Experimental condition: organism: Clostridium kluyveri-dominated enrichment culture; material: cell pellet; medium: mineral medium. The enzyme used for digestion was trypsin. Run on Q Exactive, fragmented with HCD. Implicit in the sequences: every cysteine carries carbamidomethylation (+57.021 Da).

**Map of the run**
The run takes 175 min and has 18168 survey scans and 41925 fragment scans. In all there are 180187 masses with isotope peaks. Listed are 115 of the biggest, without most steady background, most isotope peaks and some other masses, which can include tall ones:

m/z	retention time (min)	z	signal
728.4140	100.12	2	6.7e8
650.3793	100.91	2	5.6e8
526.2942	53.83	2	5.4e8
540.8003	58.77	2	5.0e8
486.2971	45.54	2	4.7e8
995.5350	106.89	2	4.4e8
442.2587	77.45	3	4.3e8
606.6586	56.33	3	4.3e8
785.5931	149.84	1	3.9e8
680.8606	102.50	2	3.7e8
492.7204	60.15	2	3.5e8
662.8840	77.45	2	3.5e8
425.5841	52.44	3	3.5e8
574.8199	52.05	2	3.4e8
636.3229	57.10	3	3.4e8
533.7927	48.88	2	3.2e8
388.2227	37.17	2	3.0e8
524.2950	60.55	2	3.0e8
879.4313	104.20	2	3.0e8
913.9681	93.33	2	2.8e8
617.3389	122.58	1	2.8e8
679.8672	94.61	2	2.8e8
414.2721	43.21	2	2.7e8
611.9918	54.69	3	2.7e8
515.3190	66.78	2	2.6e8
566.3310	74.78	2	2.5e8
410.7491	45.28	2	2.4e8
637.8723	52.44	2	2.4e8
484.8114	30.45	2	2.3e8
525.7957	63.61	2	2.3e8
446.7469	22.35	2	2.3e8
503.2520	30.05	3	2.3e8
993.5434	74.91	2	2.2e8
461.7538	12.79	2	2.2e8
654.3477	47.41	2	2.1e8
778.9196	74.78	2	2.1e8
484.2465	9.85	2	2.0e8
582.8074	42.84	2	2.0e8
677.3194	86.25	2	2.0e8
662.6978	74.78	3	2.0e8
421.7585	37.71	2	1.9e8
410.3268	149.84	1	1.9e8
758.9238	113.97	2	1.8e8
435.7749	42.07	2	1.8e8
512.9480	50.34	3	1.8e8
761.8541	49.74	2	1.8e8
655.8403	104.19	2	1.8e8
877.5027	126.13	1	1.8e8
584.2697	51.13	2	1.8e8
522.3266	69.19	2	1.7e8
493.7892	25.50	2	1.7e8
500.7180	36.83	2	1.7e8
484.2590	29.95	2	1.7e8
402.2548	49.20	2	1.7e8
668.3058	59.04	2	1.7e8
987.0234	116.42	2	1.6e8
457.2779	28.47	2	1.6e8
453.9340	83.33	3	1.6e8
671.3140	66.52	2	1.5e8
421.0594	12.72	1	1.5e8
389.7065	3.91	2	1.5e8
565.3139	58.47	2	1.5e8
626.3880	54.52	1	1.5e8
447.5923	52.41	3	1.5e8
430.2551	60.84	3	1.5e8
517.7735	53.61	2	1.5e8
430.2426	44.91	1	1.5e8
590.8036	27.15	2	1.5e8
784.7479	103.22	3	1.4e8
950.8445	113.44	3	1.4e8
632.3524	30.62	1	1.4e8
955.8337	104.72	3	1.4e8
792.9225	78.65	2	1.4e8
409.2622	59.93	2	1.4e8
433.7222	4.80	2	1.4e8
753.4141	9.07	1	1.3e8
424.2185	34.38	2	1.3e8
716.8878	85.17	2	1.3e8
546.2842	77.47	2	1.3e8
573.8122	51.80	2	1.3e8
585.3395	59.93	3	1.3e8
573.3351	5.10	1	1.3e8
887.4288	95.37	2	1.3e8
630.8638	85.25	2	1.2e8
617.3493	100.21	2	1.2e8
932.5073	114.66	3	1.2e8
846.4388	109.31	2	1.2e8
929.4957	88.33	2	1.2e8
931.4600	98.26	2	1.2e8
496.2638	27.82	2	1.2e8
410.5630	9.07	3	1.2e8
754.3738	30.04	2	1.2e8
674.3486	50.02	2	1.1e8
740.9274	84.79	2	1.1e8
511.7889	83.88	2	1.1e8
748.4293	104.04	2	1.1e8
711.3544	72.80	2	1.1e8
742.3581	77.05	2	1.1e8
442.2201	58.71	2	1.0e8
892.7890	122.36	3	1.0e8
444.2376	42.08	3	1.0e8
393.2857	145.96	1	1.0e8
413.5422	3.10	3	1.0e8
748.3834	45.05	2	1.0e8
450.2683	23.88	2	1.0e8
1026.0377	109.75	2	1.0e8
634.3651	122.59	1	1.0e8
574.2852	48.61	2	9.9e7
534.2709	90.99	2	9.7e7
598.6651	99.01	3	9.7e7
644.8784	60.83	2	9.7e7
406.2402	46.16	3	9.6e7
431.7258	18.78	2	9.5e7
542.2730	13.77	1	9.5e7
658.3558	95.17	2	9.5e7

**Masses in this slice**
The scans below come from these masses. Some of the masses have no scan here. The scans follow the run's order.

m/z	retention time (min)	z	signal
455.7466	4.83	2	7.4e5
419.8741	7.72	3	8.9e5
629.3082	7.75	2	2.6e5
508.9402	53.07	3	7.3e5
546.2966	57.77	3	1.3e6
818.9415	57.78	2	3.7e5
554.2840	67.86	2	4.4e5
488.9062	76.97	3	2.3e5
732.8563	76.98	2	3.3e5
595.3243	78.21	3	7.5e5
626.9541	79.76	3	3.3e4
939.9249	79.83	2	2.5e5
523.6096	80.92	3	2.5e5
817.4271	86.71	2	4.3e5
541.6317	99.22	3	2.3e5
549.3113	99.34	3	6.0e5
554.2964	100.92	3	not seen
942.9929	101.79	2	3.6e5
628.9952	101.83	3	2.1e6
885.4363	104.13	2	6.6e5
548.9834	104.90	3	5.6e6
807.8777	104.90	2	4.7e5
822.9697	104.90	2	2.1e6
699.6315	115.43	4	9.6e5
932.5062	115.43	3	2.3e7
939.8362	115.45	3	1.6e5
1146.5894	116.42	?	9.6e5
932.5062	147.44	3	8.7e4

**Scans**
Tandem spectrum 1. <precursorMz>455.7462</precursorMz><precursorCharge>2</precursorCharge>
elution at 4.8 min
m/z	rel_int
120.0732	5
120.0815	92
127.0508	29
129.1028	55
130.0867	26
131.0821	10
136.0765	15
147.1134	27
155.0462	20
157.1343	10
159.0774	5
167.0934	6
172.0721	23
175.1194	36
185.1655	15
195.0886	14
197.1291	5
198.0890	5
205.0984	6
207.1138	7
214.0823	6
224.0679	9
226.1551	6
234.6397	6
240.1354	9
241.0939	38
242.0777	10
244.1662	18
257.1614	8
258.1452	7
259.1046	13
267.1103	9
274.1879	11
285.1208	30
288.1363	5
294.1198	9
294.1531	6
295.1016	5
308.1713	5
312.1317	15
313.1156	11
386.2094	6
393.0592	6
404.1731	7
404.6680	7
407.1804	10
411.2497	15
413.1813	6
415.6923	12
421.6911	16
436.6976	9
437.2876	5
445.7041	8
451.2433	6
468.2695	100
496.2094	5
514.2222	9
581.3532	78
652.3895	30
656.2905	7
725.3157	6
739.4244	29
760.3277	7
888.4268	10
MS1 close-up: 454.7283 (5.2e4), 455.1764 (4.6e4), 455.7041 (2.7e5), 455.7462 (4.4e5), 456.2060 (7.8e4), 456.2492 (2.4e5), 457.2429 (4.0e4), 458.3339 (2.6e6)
Candidate: GNSAIGHVR
ID confidence: 99%
Explained peaks:
  175.1194 y1+ +R
  274.1879 y2+ +V
  411.2497 y3+ +H
  468.2695 y4+ +G
  234.6397 y4++
  581.3532 y5+ +I
  652.3895 y6+ +A
  739.4244 y7+ +S
  172.0721 b2+ +GN
  259.1046 b3+ +S
  257.1614 y2-NH3+
  451.2433 y4-NH3+
  155.0462 b2-NH3+
  241.0939 b3-H2O+
  242.0777 b3-NH3+
  312.1317 b4-H2O+
  313.1156 b4-NH3+
  131.0821 int. SA-CO
  159.0774 int. SA
  167.0934 int. GH-CO
  195.0886 int. GH
  308.1713 int. IGH

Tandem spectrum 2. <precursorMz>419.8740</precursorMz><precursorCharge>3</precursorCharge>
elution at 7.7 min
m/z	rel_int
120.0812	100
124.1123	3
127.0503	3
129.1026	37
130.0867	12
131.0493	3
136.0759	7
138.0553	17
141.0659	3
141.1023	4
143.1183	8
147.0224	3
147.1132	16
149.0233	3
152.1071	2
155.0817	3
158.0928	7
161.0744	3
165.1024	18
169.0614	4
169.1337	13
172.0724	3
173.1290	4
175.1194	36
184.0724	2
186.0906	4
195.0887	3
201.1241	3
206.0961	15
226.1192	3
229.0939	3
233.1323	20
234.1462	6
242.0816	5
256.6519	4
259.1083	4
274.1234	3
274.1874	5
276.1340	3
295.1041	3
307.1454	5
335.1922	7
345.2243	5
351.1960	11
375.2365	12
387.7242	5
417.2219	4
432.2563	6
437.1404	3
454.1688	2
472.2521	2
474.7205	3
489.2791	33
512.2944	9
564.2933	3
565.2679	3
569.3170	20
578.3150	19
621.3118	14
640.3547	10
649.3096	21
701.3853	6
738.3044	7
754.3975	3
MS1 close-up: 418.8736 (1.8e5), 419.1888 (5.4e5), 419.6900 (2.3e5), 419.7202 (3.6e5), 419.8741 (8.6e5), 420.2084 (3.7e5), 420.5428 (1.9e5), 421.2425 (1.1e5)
Candidate: FQGGNNAGHTVR
ID confidence: 99%
Explained peaks:
  175.1194 y1+ +R
  274.1874 y2+ +V
  375.2365 y3+ +T
  512.2944 y4+ +H
  256.6519 y4++
  569.3170 y5+ +G
  640.3547 y6+ +A
  754.3975 y7+ +N
  276.1340 b2+ +FQ
  158.0928 y1-NH3+
  259.1083 b2-NH3+
  229.0939 int. GGN
  120.0812 imm(F)

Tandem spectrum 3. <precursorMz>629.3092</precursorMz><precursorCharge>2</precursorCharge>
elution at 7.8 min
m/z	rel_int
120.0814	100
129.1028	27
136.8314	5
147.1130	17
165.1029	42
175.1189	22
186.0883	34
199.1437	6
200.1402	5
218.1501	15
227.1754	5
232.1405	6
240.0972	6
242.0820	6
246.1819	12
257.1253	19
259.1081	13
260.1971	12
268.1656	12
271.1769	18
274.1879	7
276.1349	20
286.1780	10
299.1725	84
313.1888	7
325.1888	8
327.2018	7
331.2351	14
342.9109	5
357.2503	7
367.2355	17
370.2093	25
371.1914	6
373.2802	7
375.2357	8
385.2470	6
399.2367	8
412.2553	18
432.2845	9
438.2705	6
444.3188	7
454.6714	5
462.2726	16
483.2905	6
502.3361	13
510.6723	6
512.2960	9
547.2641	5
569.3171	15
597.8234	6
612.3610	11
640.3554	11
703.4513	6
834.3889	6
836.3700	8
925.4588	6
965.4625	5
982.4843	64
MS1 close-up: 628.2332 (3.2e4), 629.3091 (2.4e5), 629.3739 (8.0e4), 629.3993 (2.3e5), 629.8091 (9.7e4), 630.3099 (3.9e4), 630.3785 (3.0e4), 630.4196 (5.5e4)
Same neutral mass as scan 2, in a different charge state and at about the same time. The peaks in common include that scan's b2+, y1+, y2+, y3+, y4+, y5+ and y6+.
Candidate: FQGGNNAGHTVR
ID confidence: 99%
Explained peaks:
  175.1189 y1+ +R
  274.1879 y2+ +V
  375.2357 y3+ +T
  512.2960 y4+ +H
  569.3171 y5+ +G
  640.3554 y6+ +A
  925.4588 y9+ +GNN
  982.4843 y10+ +G
  276.1349 b2+ +FQ
  965.4625 y10-NH3+
  547.2641 y11-NH3++
  259.1081 b2-NH3+
  120.0814 imm(F)

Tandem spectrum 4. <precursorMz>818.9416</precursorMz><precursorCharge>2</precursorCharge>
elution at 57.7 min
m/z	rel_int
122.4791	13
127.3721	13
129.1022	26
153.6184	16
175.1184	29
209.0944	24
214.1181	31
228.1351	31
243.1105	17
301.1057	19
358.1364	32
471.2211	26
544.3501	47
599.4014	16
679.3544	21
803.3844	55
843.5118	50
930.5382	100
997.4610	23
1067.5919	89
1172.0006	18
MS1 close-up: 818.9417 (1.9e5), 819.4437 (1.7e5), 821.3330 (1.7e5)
Candidate: INQDVHSGGTLLNLR
ID confidence: 90%
Explained peaks:
  175.1184 y1+ +R
  843.5118 y8+
  930.5382 y9+ +S
  1067.5919 y10+ +H
  228.1351 b2+ +IN
  471.2211 b4+ +QD
  243.1105 int. NQ
  358.1364 int. NQD

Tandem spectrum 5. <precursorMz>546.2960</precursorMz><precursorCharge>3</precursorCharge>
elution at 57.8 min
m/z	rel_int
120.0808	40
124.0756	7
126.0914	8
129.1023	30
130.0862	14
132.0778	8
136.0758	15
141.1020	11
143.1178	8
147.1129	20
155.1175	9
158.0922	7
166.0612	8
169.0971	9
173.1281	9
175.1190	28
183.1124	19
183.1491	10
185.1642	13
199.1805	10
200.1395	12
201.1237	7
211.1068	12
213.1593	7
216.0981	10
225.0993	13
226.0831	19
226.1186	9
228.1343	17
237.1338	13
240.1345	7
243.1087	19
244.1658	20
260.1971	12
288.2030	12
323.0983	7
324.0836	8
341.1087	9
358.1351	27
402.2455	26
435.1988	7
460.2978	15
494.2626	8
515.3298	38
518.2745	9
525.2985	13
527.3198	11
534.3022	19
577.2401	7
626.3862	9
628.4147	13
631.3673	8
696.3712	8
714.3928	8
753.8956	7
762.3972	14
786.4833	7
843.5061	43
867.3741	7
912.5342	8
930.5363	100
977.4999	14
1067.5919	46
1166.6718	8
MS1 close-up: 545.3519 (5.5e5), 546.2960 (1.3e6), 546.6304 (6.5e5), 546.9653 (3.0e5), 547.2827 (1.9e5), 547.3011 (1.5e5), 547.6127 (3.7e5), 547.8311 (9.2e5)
Same neutral mass as scan 4, in a different charge state and at about the same time. Shared peaks include that scan's b2+, y1+, y8+, y9+ and y10+.
Candidate: INQDVHSGGTLLNLR
ID confidence: 99%
Explained peaks:
  175.1190 y1+ +R
  288.2030 y2+ +L
  402.2455 y3+ +N
  515.3298 y4+ +L
  628.4147 y5+ +L
  786.4833 y7+ +GT
  843.5061 y8+ +G
  930.5363 y9+ +S
  1067.5919 y10+ +H
  534.3022 y10++
  1166.6718 y11+ +V
  762.3972 y14++ +NQD
  228.1343 b2+ +IN
  158.0922 y1-NH3+
  912.5342 y9-H2O+
  525.2985 y10-H2O++
  696.3712 y13-H2O++
  211.1068 b2-NH3+
  200.1395 a2+
  216.0981 int. GGT
  225.0993 int. HS
  237.1338 int. VH
  243.1087 int. NQ
  358.1351 int. NQD

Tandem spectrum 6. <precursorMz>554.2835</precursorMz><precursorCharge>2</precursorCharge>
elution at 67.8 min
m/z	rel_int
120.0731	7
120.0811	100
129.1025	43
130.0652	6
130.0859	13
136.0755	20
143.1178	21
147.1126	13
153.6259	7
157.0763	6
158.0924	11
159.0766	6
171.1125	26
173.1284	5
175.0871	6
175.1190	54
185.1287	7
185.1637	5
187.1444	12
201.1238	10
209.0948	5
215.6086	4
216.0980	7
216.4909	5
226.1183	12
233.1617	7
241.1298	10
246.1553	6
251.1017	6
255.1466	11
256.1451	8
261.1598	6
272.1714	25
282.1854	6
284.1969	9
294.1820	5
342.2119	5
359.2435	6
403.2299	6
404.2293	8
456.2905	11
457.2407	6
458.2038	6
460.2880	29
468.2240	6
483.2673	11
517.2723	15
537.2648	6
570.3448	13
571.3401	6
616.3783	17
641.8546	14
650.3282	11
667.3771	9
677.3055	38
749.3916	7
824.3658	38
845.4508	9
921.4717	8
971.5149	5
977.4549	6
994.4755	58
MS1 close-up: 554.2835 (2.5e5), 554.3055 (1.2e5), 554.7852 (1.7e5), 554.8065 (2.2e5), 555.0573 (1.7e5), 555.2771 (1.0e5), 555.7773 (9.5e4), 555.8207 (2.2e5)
Candidate: IGLFCNVER
ID confidence: 99%
Explained peaks:
  175.1190 y1+ +R
  403.2299 y3+ +VE
  517.2723 y4+ +N
  677.3055 y5+ +C
  824.3658 y6+ +F
  994.4755 y8+ +GL
  171.1125 b2+ +IG
  284.1969 b3+ +L
  158.0924 y1-NH3+
  977.4549 y8-NH3+
  143.1178 a2+
  261.1598 int. LF
  120.0811 imm(F)

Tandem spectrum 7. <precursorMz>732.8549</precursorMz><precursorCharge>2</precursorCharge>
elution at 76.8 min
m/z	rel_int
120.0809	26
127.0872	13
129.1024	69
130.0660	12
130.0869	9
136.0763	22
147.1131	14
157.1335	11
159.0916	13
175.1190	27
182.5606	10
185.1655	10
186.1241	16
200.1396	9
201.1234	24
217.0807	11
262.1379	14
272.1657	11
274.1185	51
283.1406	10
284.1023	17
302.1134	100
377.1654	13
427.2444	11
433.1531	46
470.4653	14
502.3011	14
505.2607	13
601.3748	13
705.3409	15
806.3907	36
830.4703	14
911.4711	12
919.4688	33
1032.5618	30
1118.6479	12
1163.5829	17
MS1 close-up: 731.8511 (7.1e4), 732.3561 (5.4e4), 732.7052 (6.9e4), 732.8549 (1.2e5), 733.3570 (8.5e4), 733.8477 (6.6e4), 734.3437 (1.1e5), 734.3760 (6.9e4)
Candidate: DWMLITAEKDDK
ID confidence: 99%
Explained peaks:
  147.1131 y1+ +K
  262.1379 y2+ +D
  377.1654 y3+ +D
  505.2607 y4+ +K
  705.3409 y6+ +AE
  806.3907 y7+ +T
  919.4688 y8+ +I
  1032.5618 y9+ +L
  1163.5829 y10+ +M
  302.1134 b2+ +DW
  433.1531 b3+ +M
  129.1024 y1-H2O+
  130.0869 y1-NH3+
  284.1023 b2-H2O+
  274.1185 a2+
  159.0916 imm(W)

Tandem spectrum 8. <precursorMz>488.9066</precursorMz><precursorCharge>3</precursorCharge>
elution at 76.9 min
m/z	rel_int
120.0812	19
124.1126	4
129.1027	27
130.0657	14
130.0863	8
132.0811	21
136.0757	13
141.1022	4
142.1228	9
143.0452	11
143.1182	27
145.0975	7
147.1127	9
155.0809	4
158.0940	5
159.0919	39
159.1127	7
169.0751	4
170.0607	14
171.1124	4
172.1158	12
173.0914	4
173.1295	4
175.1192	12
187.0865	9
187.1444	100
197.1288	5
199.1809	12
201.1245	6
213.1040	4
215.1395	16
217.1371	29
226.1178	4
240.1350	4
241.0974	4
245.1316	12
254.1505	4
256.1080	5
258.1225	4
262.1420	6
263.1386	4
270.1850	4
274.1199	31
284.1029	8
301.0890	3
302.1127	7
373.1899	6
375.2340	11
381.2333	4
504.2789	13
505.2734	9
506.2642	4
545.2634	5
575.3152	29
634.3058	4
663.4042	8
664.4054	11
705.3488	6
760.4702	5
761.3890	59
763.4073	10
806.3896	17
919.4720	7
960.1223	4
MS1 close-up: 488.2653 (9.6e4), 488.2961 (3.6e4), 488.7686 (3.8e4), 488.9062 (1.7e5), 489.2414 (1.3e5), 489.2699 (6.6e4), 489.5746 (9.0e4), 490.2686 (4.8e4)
The same neutral mass as scan 7, at another charge and at about the same time. The peaks in common include that scan's b2+, y1+, y2+, y6+, y7+ and y8+.
Candidate: DWMLITAEKDDK
ID confidence: 98%
Explained peaks:
  147.1127 y1+ +K
  262.1420 y2+ +D
  634.3058 y5+ +EKD
  705.3488 y6+ +A
  806.3896 y7+ +T
  919.4720 y8+ +I
  302.1127 b2+ +DW
  129.1027 y1-H2O+
  130.0863 y1-NH3+
  284.1029 b2-H2O+
  274.1199 a2+
  159.0919 imm(W)

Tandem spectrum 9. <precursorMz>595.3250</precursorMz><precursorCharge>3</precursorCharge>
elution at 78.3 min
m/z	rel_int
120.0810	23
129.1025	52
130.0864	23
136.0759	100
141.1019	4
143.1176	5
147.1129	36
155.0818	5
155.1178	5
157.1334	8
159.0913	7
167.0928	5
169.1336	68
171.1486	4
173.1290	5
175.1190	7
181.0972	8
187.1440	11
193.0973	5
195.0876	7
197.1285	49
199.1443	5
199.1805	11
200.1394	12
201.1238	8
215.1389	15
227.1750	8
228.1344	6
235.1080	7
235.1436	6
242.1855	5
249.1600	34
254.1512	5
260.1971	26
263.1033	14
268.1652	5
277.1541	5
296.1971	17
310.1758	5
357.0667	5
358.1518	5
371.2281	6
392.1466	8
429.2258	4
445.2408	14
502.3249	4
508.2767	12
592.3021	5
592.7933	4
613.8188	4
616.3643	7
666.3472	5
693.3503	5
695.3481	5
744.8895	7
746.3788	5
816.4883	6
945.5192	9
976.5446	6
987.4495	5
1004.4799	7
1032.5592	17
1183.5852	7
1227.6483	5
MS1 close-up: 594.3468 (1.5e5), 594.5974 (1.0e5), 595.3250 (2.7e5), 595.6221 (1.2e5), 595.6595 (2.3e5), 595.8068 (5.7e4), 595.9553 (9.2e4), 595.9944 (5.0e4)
Candidate: VPVVYGHSESINIELK
ID confidence: 99%
Explained peaks:
  147.1129 y1+ +K
  260.1971 y2+ +L
  502.3249 y4+ +IE
  616.3643 y5+ +N
  816.4883 y7+ +SI
  945.5192 y8+ +E
  1032.5592 y9+ +S
  613.8188 y11++ +GH
  695.3481 y12++ +Y
  744.8895 y13++ +V
  197.1285 b2+ +VP
  296.1971 b3+ +V
  129.1025 y1-H2O+
  130.0864 y1-NH3+
  242.1855 y2-H2O+
  371.2281 y3-H2O+
  169.1336 a2+
  167.0928 int. GH-CO
  171.1486 int. VV-CO
  173.1290 int. SI-CO
  195.0876 int. GH
  199.1443 int. VV
  200.1394 int. IN-CO
  201.1238 int. SI
  228.1344 int. IN
  358.1518 int. YGH
  136.0759 imm(Y)

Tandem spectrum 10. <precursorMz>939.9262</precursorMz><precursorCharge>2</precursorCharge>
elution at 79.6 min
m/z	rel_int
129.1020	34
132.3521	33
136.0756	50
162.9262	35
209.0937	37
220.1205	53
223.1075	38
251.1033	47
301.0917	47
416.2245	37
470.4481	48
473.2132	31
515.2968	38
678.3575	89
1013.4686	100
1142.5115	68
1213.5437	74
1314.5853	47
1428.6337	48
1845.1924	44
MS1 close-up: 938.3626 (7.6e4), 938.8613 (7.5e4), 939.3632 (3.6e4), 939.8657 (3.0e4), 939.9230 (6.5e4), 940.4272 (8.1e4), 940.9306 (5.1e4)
Candidate: YSISNTAEYGDYVSGPR
ID confidence: 99%
Explained peaks:
  416.2245 y4+
  515.2968 y5+ +V
  678.3575 y6+ +Y
  1013.4686 y9+ +YGD
  1142.5115 y10+ +E
  1213.5437 y11+ +A
  1314.5853 y12+ +T
  1428.6337 y13+ +N
  251.1033 b2+ +YS
  223.1075 a2+
  136.0756 imm(Y)

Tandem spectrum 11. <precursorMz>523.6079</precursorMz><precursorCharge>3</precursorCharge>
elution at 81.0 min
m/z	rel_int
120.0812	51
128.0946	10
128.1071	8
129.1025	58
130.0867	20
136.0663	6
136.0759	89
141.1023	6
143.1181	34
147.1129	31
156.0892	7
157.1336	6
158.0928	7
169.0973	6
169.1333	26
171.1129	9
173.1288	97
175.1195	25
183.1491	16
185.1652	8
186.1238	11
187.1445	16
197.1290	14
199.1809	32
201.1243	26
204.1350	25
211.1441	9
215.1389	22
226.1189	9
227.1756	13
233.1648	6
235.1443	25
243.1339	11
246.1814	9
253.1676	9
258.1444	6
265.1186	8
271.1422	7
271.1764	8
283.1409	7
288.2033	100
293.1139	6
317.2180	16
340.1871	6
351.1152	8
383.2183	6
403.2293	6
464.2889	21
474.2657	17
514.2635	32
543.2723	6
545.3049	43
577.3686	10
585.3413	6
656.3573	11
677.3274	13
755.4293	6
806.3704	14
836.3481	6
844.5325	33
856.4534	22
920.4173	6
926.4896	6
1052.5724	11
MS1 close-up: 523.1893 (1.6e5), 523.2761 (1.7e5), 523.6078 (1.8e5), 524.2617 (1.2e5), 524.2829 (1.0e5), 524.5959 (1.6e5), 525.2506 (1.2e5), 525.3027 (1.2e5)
Candidate: LREDYENALFLGK at M+1
ID confidence: 99%
Explained peaks:
  147.1129 y1+ +K
  204.1350 y2+ +G
  317.2180 y3+ +L
  464.2889 y4+ +F
  577.3686 y5+ +L
  514.2635 b4+
  677.3274 b5+ +Y
  806.3704 b6+ +E
  920.4173 b7+ +N
  129.1025 y1-H2O+
  130.0867 y1-NH3+
  186.1238 y2-H2O+
  253.1676 b2-NH3+
  120.0812 imm(F)
  136.0759 imm(Y)

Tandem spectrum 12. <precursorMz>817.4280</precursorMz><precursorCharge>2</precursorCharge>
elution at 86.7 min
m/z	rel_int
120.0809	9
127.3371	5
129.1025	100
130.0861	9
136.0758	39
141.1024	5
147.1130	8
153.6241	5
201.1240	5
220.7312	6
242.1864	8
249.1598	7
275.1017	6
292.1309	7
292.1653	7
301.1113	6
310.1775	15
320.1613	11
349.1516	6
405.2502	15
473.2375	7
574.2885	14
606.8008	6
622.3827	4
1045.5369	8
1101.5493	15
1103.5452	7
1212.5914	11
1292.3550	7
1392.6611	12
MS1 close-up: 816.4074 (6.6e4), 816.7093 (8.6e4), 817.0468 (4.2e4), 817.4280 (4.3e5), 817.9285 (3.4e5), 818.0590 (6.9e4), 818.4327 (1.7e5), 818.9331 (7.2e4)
Candidate: LKYQGLDLETYYK
ID confidence: 99%
Explained peaks:
  147.1130 y1+ +K
  310.1775 y2+ +Y
  473.2375 y3+ +Y
  574.2885 y4+ +T
  1101.5493 y9+
  1392.6611 y11+ +YQ
  242.1864 b2+ +LK
  405.2502 b3+ +Y
  129.1025 y1-H2O+
  130.0861 y1-NH3+
  292.1653 y2-H2O+
  292.1309 int. YQ
  349.1516 int. YQG
  136.0758 imm(Y)

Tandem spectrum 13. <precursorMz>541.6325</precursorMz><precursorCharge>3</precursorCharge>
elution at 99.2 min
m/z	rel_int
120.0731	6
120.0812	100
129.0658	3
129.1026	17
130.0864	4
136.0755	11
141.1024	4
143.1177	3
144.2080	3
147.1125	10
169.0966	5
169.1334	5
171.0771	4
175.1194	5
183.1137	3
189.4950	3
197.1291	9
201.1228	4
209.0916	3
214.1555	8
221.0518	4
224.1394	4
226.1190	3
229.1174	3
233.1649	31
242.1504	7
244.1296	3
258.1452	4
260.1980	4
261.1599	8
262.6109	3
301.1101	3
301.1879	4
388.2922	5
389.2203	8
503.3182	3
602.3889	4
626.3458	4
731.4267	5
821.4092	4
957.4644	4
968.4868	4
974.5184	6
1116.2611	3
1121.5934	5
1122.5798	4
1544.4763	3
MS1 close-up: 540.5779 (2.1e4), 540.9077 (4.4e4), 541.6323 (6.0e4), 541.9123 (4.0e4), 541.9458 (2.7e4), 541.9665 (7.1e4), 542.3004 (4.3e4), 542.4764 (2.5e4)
Candidate: FIQLFNEEVDKLK
ID confidence: 99%
Explained peaks:
  147.1125 y1+ +K
  260.1980 y2+ +L
  388.2922 y3+ +K
  503.3182 y4+ +D
  602.3889 y5+ +V
  731.4267 y6+ +E
  974.5184 y8+ +NE
  1121.5934 y9+ +F
  261.1599 b2+ +FI
  389.2203 b3+ +Q
  129.1026 y1-H2O+
  130.0864 y1-NH3+
  233.1649 a2+
  201.1228 int. EV-CO
  214.1555 int. IQ-CO
  229.1174 int. EV
  242.1504 int. IQ
  244.1296 int. DK
  120.0812 imm(F)

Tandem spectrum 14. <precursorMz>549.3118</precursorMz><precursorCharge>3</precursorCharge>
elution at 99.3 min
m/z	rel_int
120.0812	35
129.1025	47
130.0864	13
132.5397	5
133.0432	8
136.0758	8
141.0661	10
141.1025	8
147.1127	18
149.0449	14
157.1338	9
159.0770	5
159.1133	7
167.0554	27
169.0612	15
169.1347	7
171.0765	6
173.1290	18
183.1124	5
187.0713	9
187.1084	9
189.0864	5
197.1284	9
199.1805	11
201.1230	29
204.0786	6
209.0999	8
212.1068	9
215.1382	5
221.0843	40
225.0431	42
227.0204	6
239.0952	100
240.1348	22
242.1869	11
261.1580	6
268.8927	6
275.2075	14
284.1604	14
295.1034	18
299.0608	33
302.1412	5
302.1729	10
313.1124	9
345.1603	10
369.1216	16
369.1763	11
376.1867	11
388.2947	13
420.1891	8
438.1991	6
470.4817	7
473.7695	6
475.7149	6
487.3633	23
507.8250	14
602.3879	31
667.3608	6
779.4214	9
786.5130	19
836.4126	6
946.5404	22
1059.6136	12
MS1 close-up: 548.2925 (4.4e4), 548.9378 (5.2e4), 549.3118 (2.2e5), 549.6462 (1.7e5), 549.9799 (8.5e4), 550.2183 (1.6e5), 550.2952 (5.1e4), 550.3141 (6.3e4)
Candidate: EGVTSLICAIN(+0.98)VLKK
ID confidence: 99%
Explained peaks:
  147.1127 y1+ +K
  275.2075 y2+ +K
  388.2947 y3+ +L
  487.3633 y4+ +V
  602.3879 y5+ +N(+0.98)
  786.5130 y7+ +AI
  946.5404 y8+ +C
  473.7695 y8++
  1059.6136 y9+ +I
  187.0713 b2+ +EG
  129.1025 y1-H2O+
  130.0864 y1-NH3+
  169.0612 b2-H2O+
  369.1763 b4-H2O+
  159.0770 a2+
  284.1604 int. TSL-H2O
  302.1729 int. TSL
  345.1603 int. ICA
  133.0432 imm(C(cam))

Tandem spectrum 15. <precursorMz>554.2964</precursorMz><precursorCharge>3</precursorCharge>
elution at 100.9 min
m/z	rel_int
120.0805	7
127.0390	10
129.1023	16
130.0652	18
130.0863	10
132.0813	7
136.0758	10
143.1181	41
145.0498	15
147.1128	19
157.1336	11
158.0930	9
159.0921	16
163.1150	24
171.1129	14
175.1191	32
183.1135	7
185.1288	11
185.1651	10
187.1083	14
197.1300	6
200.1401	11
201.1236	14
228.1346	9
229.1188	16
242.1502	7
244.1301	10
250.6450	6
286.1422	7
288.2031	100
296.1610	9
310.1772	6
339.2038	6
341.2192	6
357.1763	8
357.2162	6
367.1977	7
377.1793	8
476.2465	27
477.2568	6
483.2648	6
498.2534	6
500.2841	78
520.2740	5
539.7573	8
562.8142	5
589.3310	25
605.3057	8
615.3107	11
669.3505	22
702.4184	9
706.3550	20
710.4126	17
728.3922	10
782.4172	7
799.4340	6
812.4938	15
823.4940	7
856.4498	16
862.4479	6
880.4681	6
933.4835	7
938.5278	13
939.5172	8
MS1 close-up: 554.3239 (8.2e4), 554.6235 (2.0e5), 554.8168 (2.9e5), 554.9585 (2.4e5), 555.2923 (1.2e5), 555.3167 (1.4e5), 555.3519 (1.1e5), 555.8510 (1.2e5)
Candidate: KDIYWVGALDPDLR
ID confidence: 99%
Explained peaks:
  175.1191 y1+ +R
  288.2031 y2+ +L
  500.2841 y4+ +PD
  250.6450 y4++
  615.3107 y5+ +D
  728.3922 y6+ +L
  799.4340 y7+ +A
  856.4498 y8+ +G
  244.1301 b2+ +KD
  357.2162 b3+ +I
  520.2740 b4+ +Y
  706.3550 b5+ +W
  862.4479 b7+ +VG
  933.4835 b8+ +A
  158.0930 y1-NH3+
  339.2038 b3-H2O+
  157.1336 int. AL-CO
  185.1288 int. AL
  201.1236 int. DI-CO
  228.1346 int. VGA
  229.1188 int. DI
  242.1502 int. GAL
  341.2192 int. VGAL
  357.1763 int. GALD
  136.0758 imm(Y)
  159.0921 imm(W)

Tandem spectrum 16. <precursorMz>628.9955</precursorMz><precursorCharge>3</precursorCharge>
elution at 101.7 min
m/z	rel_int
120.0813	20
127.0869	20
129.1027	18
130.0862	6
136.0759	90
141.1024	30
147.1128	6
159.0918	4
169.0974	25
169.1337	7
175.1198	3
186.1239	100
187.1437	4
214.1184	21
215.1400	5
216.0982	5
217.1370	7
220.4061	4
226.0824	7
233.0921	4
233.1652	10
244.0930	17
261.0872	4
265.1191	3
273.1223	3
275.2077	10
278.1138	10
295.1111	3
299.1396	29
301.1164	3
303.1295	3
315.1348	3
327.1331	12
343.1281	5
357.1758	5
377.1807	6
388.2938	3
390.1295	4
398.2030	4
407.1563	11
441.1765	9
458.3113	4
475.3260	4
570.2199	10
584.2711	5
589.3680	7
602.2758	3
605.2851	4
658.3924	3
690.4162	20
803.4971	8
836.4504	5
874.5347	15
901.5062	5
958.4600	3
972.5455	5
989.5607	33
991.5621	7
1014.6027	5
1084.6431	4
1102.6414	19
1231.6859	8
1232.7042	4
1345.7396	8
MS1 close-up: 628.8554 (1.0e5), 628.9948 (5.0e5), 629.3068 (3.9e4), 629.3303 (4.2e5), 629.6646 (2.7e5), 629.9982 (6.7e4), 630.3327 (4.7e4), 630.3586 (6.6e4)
Candidate: NVYYNEIDALTNSIKK
ID confidence: 99%
Explained peaks:
  147.1128 y1+ +K
  275.2077 y2+ +K
  388.2938 y3+ +I
  475.3260 y4+ +S
  589.3680 y5+ +N
  690.4162 y6+ +T
  803.4971 y7+ +L
  874.5347 y8+ +A
  989.5607 y9+ +D
  1102.6414 y10+ +I
  1231.6859 y11+ +E
  1345.7396 y12+ +N
  214.1184 b2+ +NV
  377.1807 b3+ +Y
  129.1027 y1-H2O+
  130.0862 y1-NH3+
  972.5455 y9-NH3+
  1084.6431 y10-H2O+
  186.1239 a2+
  187.1437 int. LT-CO
  215.1400 int. LT
  216.0982 int. TN
  226.0824 int. NE-H2O
  244.0930 int. NE
  278.1138 int. YN
  299.1396 int. YY-CO
  303.1295 int. TNS
  327.1331 int. YY
  357.1758 int. NEI
  407.1563 int. YNE
  441.1765 int. YYN
  570.2199 int. YYNE
  136.0759 imm(Y)

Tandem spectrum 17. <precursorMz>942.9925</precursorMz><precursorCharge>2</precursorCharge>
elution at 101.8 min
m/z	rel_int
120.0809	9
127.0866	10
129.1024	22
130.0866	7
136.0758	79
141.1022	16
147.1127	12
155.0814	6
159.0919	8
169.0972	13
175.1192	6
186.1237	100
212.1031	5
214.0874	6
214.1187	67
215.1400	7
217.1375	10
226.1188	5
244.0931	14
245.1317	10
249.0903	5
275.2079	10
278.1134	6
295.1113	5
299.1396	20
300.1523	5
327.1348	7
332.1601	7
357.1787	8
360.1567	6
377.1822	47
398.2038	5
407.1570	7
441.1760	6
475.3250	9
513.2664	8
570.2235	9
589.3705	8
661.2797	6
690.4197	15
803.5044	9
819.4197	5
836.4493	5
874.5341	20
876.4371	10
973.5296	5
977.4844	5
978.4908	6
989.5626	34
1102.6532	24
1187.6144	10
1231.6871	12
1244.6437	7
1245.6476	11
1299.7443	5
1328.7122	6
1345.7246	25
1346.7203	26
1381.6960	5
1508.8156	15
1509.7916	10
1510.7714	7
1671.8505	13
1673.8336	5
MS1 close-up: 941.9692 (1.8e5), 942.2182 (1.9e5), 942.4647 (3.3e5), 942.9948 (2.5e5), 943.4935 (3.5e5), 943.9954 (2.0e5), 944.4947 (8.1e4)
Same neutral mass as scan 16, at another charge and at about the same time. Shared peaks include scan 16's y5+, y6+, y7+, y8+, y9+, y10+, y11+ and y12+.
Candidate: NVYYNEIDALTNSIKK
ID confidence: 99%
Explained peaks:
  147.1127 y1+ +K
  275.2079 y2+ +K
  475.3250 y4+ +SI
  589.3705 y5+ +N
  690.4197 y6+ +T
  803.5044 y7+ +L
  874.5341 y8+ +A
  989.5626 y9+ +D
  1102.6532 y10+ +I
  1231.6871 y11+ +E
  1345.7246 y12+ +N
  1508.8156 y13+ +Y
  1671.8505 y14+ +Y
  836.4493 y14++
  214.1187 b2+ +NV
  377.1822 b3+ +Y
  129.1024 y1-H2O+
  130.0866 y1-NH3+
  1328.7122 y12-NH3+
  360.1567 b3-NH3+
  186.1237 a2+
  215.1400 int. LT
  244.0931 int. NE
  278.1134 int. YN
  299.1396 int. YY-CO
  327.1348 int. YY
  357.1787 int. NEI
  407.1570 int. YNE
  441.1760 int. YYN
  570.2235 int. YYNE
  136.0758 imm(Y)
  1346.7203 y12+ M+1

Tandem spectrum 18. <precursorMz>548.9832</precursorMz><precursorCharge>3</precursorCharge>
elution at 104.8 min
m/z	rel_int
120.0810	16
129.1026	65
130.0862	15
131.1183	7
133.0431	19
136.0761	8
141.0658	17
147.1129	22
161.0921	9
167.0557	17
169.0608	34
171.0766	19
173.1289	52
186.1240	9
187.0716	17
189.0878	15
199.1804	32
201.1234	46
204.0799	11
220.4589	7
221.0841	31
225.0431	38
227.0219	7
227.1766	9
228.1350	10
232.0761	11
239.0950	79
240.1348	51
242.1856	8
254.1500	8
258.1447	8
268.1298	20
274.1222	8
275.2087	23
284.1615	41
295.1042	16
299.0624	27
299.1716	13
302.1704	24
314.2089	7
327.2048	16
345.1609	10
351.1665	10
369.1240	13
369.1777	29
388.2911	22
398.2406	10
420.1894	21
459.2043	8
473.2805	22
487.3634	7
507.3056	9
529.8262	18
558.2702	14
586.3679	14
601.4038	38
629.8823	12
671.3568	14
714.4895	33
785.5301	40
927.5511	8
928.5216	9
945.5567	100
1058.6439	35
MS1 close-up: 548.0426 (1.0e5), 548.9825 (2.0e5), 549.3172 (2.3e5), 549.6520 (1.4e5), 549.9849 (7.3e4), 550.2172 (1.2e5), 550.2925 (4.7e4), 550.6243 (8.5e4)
Relative to scan 14, this peptide measures about 0.99 Da lighter. Recurring here: that scan's b2+, y1+, y2+, y3+ and y4+. Shifted by that mass, divided by the ion's charge: scan 14's y5+ to 601.4038, y7+ to 785.5301, y8+ to 945.5567, y8++ to 473.2805, y9+ to 1058.6439.
Candidate: EGVTSLICAINVLKK
ID confidence: 99%
Explained peaks:
  147.1129 y1+ +K
  275.2087 y2+ +K
  388.2911 y3+ +L
  487.3634 y4+ +V
  601.4038 y5+ +N
  714.4895 y6+ +I
  785.5301 y7+ +A
  945.5567 y8+ +C
  473.2805 y8++
  1058.6439 y9+ +I
  529.8262 y9++
  586.3679 y10++ +L
  629.8823 y11++ +S
  187.0716 b2+ +EG
  129.1026 y1-H2O+
  130.0862 y1-NH3+
  928.5216 y8-NH3+
  169.0608 b2-H2O+
  268.1298 b3-H2O+
  369.1777 b4-H2O+
  258.1447 a3+
  284.1615 int. TSL-H2O
  299.1716 int. AIN
  302.1704 int. TSL
  314.2089 int. SLI
  327.2048 int. INV
  345.1609 int. ICA
  398.2406 int. AINV
  459.2043 int. CAIN
  133.0431 imm(C(cam))

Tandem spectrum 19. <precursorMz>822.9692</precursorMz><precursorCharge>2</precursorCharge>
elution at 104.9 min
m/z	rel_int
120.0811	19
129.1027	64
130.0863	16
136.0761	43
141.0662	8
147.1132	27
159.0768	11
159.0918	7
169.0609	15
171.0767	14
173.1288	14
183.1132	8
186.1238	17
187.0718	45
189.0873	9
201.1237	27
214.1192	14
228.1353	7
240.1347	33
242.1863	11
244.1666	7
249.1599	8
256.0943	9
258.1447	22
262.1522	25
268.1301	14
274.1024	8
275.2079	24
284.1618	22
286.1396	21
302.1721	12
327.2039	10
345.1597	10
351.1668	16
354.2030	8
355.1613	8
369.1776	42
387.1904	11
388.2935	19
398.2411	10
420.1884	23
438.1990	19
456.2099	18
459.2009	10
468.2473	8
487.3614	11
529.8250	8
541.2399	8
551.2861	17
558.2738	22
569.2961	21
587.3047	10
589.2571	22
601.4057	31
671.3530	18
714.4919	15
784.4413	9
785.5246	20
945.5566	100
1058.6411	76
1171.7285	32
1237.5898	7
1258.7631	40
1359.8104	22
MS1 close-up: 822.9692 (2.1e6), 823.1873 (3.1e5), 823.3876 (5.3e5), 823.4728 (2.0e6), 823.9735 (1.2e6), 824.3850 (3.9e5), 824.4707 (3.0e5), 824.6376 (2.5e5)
Same neutral mass as scan 18, in a different charge state and at about the same time. Recurring here: scan 18's y3+, y4+, y5+, y6+, y7+, y8+, y9+ and y9++.
Candidate: EGVTSLICAINVLKK
ID confidence: 99%
Explained peaks:
  147.1132 y1+ +K
  275.2079 y2+ +K
  388.2935 y3+ +L
  487.3614 y4+ +V
  601.4057 y5+ +N
  714.4919 y6+ +I
  785.5246 y7+ +A
  945.5566 y8+ +C
  1058.6411 y9+ +I
  529.8250 y9++
  1171.7285 y10+ +L
  1258.7631 y11+ +S
  1359.8104 y12+ +T
  187.0718 b2+ +EG
  286.1396 b3+ +V
  387.1904 b4+ +T
  587.3047 b6+ +SL
  129.1027 y1-H2O+
  130.0863 y1-NH3+
  169.0609 b2-H2O+
  268.1301 b3-H2O+
  369.1776 b4-H2O+
  456.2099 b5-H2O+
  569.2961 b6-H2O+
  159.0768 a2+
  258.1447 a3+
  171.0767 int. TS-H2O
  173.1288 int. VT-CO
  183.1132 int. VT-H2O
  186.1238 int. NV-CO
  189.0873 int. TS
  201.1237 int. VT
  214.1192 int. NV
  228.1353 int. IN
  242.1863 int. LK
  284.1618 int. TSL-H2O
  302.1721 int. TSL
  327.2039 int. INV
  345.1597 int. ICA
  398.2411 int. AINV
  459.2009 int. CAIN

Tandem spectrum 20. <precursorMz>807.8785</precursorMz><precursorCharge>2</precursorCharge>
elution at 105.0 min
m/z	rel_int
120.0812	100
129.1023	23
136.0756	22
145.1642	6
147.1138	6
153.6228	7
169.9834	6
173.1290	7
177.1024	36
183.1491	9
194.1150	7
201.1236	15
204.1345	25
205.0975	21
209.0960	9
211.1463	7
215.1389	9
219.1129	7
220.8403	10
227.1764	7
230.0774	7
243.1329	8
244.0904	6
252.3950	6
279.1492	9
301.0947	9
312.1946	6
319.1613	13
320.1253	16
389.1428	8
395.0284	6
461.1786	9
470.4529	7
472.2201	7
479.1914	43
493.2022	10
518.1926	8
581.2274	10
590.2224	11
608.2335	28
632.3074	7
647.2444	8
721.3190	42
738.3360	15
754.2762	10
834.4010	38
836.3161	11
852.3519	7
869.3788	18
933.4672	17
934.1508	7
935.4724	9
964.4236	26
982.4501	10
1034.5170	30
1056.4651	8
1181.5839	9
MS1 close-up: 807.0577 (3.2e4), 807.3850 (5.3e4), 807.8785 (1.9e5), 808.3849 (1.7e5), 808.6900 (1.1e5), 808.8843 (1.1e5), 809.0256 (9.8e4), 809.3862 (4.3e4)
Candidate: GFDNFTVILECDGK
ID confidence: 99%
Explained peaks:
  147.1138 y1+ +K
  204.1345 y2+ +G
  319.1613 y3+ +D
  479.1914 y4+ +C
  608.2335 y5+ +E
  721.3190 y6+ +L
  834.4010 y7+ +I
  933.4672 y8+ +V
  1034.5170 y9+ +T
  1181.5839 y10+ +F
  205.0975 b2+ +GF
  320.1253 b3+ +D
  581.2274 b5+ +NF
  129.1023 y1-H2O+
  461.1786 y4-H2O+
  590.2224 y5-H2O+
  177.1024 a2+
  173.1290 int. TV-CO
  201.1236 int. TV
  215.1389 int. LE-CO
  227.1764 int. IL
  230.0774 int. DN
  243.1329 int. LE
  518.1926 int. LECD
  120.0812 imm(F)

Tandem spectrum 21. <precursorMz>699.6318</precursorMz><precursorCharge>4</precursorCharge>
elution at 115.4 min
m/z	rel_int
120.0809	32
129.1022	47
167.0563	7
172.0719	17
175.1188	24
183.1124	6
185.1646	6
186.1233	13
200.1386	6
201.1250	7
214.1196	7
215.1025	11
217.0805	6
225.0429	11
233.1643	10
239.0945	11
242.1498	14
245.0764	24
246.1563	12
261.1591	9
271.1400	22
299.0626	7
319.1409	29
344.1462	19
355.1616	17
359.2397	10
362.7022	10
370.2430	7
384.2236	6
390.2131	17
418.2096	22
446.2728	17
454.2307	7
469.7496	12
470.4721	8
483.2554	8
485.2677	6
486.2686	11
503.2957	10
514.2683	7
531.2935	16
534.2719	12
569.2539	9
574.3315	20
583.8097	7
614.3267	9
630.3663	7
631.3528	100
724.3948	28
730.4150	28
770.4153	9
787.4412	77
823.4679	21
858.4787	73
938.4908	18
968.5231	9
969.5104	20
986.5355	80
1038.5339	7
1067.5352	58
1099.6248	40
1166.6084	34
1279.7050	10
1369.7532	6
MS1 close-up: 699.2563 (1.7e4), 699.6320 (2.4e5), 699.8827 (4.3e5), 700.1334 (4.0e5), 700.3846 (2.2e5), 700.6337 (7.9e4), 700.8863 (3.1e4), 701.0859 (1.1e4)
Candidate: AGIKPEQVDEVIFGNVIQAGVGQSLAR
ID confidence: 99%
Explained peaks:
  175.1188 y1+ +R
  246.1563 y2+ +A
  359.2397 y3+ +L
  446.2728 y4+ +S
  574.3315 y5+ +Q
  631.3528 y6+ +G
  730.4150 y7+ +V
  787.4412 y8+ +G
  858.4787 y9+ +A
  986.5355 y10+ +Q
  1099.6248 y11+ +I
  1369.7532 y14+ +GNV
  242.1498 b3+ +AGI
  370.2430 b4+ +K
  724.3948 b7+ +PEQ
  362.7022 b7++
  823.4679 b8+ +V
  938.4908 b9+ +D
  469.7496 b9++
  1067.5352 b10+ +E
  534.2719 b10++
  1166.6084 b11+ +V
  583.8097 b11++
  969.5104 b18++
  614.3267 y6-NH3+
  770.4153 y8-NH3+
  968.5231 y10-H2O+
  172.0719 int. GN
  183.1124 int. SL-H2O
  186.1233 int. NV-CO
  201.1250 int. SL
  214.1196 int. NV
  215.1025 int. VD
  217.0805 int. DE-CO
  233.1643 int. IF-CO
  245.0764 int. DE
  261.1591 int. IF
  271.1400 int. GNV
  319.1409 int. FGN
  344.1462 int. VDE
  355.1616 int. PEQ
  384.2236 int. GNVI
  418.2096 int. FGNV
  454.2307 int. PEQV
  483.2554 int. KPEQ
  569.2539 int. PEQVD
  120.0809 imm(F)

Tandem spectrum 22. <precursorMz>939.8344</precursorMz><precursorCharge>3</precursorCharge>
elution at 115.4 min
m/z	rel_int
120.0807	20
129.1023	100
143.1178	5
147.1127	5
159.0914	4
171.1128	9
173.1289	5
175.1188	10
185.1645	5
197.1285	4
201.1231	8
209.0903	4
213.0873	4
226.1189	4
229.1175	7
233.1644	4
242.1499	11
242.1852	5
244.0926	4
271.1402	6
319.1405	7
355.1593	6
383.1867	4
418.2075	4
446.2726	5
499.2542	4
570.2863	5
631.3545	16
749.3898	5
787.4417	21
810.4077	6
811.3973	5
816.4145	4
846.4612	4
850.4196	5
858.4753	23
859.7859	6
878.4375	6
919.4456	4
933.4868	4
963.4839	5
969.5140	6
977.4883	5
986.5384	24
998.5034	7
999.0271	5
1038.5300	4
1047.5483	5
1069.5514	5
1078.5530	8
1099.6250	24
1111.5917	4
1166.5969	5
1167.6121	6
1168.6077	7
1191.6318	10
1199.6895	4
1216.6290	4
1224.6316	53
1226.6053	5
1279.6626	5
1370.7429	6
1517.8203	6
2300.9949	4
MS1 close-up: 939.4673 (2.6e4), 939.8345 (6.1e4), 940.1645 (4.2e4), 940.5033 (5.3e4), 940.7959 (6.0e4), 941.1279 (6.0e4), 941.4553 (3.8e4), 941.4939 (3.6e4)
Candidate: AGIKPEQVDEVIFGNVIQAGVGQSLAR, carrying a sodium ion in place of a proton (+21.982 Da) at an undetermined site
ID confidence: 40%
Explained peaks:
  175.1188 y1+ +R
  446.2726 y4+ +SLA
  631.3545 y6+ +GQ
  787.4417 y8+ +GV
  858.4753 y9+ +A
  986.5384 y10+ +Q
  1099.6250 y11+ +I
  1047.5483 y20++
  1111.5917 y21++ +Q
  1224.6316 y23++ +PE
  242.1499 b3+ +AGI
  810.4077 b15++
  969.5140 y10-NH3+
  1279.6626 y24-H2O++
  143.1178 int. GI-CO
  171.1128 int. GI
  173.1289 int. SL-CO
  201.1231 int. SL
  229.1175 int. EV
  242.1852 int. IK
  271.1402 int. GNV
  319.1405 int. FGN
  355.1593 int. PEQ
  418.2075 int. FGNV
  120.0807 imm(F)

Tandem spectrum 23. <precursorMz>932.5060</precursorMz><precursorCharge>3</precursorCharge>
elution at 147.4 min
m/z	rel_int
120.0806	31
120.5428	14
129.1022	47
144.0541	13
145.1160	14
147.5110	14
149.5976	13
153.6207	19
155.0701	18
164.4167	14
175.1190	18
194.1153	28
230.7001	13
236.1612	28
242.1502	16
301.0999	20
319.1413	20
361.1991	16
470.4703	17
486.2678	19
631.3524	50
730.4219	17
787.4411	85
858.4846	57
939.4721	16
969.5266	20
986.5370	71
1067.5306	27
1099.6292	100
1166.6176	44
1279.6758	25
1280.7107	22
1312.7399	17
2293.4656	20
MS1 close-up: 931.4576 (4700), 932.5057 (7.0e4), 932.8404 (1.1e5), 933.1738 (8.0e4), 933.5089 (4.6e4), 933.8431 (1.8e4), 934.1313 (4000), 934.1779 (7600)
The same neutral mass as scan 21, in a different charge state, but 32 min later. Shared peaks include scan 21's b18++, y1+, y6+, y7+, y8+, y9+, y10+ and y11+.
Candidate: AGIKPEQVDEVIFGNVIQAGVGQSLAR
ID confidence: 90%
Explained peaks:
  175.1190 y1+ +R
  631.3524 y6+
  730.4219 y7+ +V
  787.4411 y8+ +G
  858.4846 y9+ +A
  986.5370 y10+ +Q
  1099.6292 y11+ +I
  1312.7399 y13+ +NV
  242.1502 b3+ +AGI
  1067.5306 b10+
  1166.6176 b11+ +V
  1279.6758 b12+ +I
  969.5266 b18++
  319.1413 int. FGN
  120.0806 imm(F)

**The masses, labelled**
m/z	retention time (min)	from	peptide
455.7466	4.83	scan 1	GNSAIGHVR
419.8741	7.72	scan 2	FQGGNNAGHTVR
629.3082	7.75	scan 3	FQGGNNAGHTVR
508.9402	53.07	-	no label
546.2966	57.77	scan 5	INQDVHSGGTLLNLR
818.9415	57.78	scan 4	INQDVHSGGTLLNLR
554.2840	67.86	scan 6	IGLFCNVER
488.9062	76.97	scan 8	DWMLITAEKDDK
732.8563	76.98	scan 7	DWMLITAEKDDK
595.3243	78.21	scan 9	VPVVYGHSESINIELK
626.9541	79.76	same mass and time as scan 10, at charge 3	YSISNTAEYGDYVSGPR
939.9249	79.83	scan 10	YSISNTAEYGDYVSGPR
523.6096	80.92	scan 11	LREDYENALFLGK at M+1
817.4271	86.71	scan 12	LKYQGLDLETYYK
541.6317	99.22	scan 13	FIQLFNEEVDKLK
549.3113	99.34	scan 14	EGVTSLICAIN(+0.98)VLKK
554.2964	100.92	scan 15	KDIYWVGALDPDLR
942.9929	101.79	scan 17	NVYYNEIDALTNSIKK
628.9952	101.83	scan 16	NVYYNEIDALTNSIKK
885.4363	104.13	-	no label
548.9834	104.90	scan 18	EGVTSLICAINVLKK
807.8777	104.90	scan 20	GFDNFTVILECDGK
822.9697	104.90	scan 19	EGVTSLICAINVLKK
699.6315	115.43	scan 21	AGIKPEQVDEVIFGNVIQAGVGQSLAR
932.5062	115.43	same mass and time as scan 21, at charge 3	AGIKPEQVDEVIFGNVIQAGVGQSLAR
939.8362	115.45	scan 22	AGIKPEQVDEVIFGNVIQAGVGQSLAR with a sodium ion in place of a proton (+21.982 Da) (unlocalised) (only a guess)
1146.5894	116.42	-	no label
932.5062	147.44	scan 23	AGIKPEQVDEVIFGNVIQAGVGQSLAR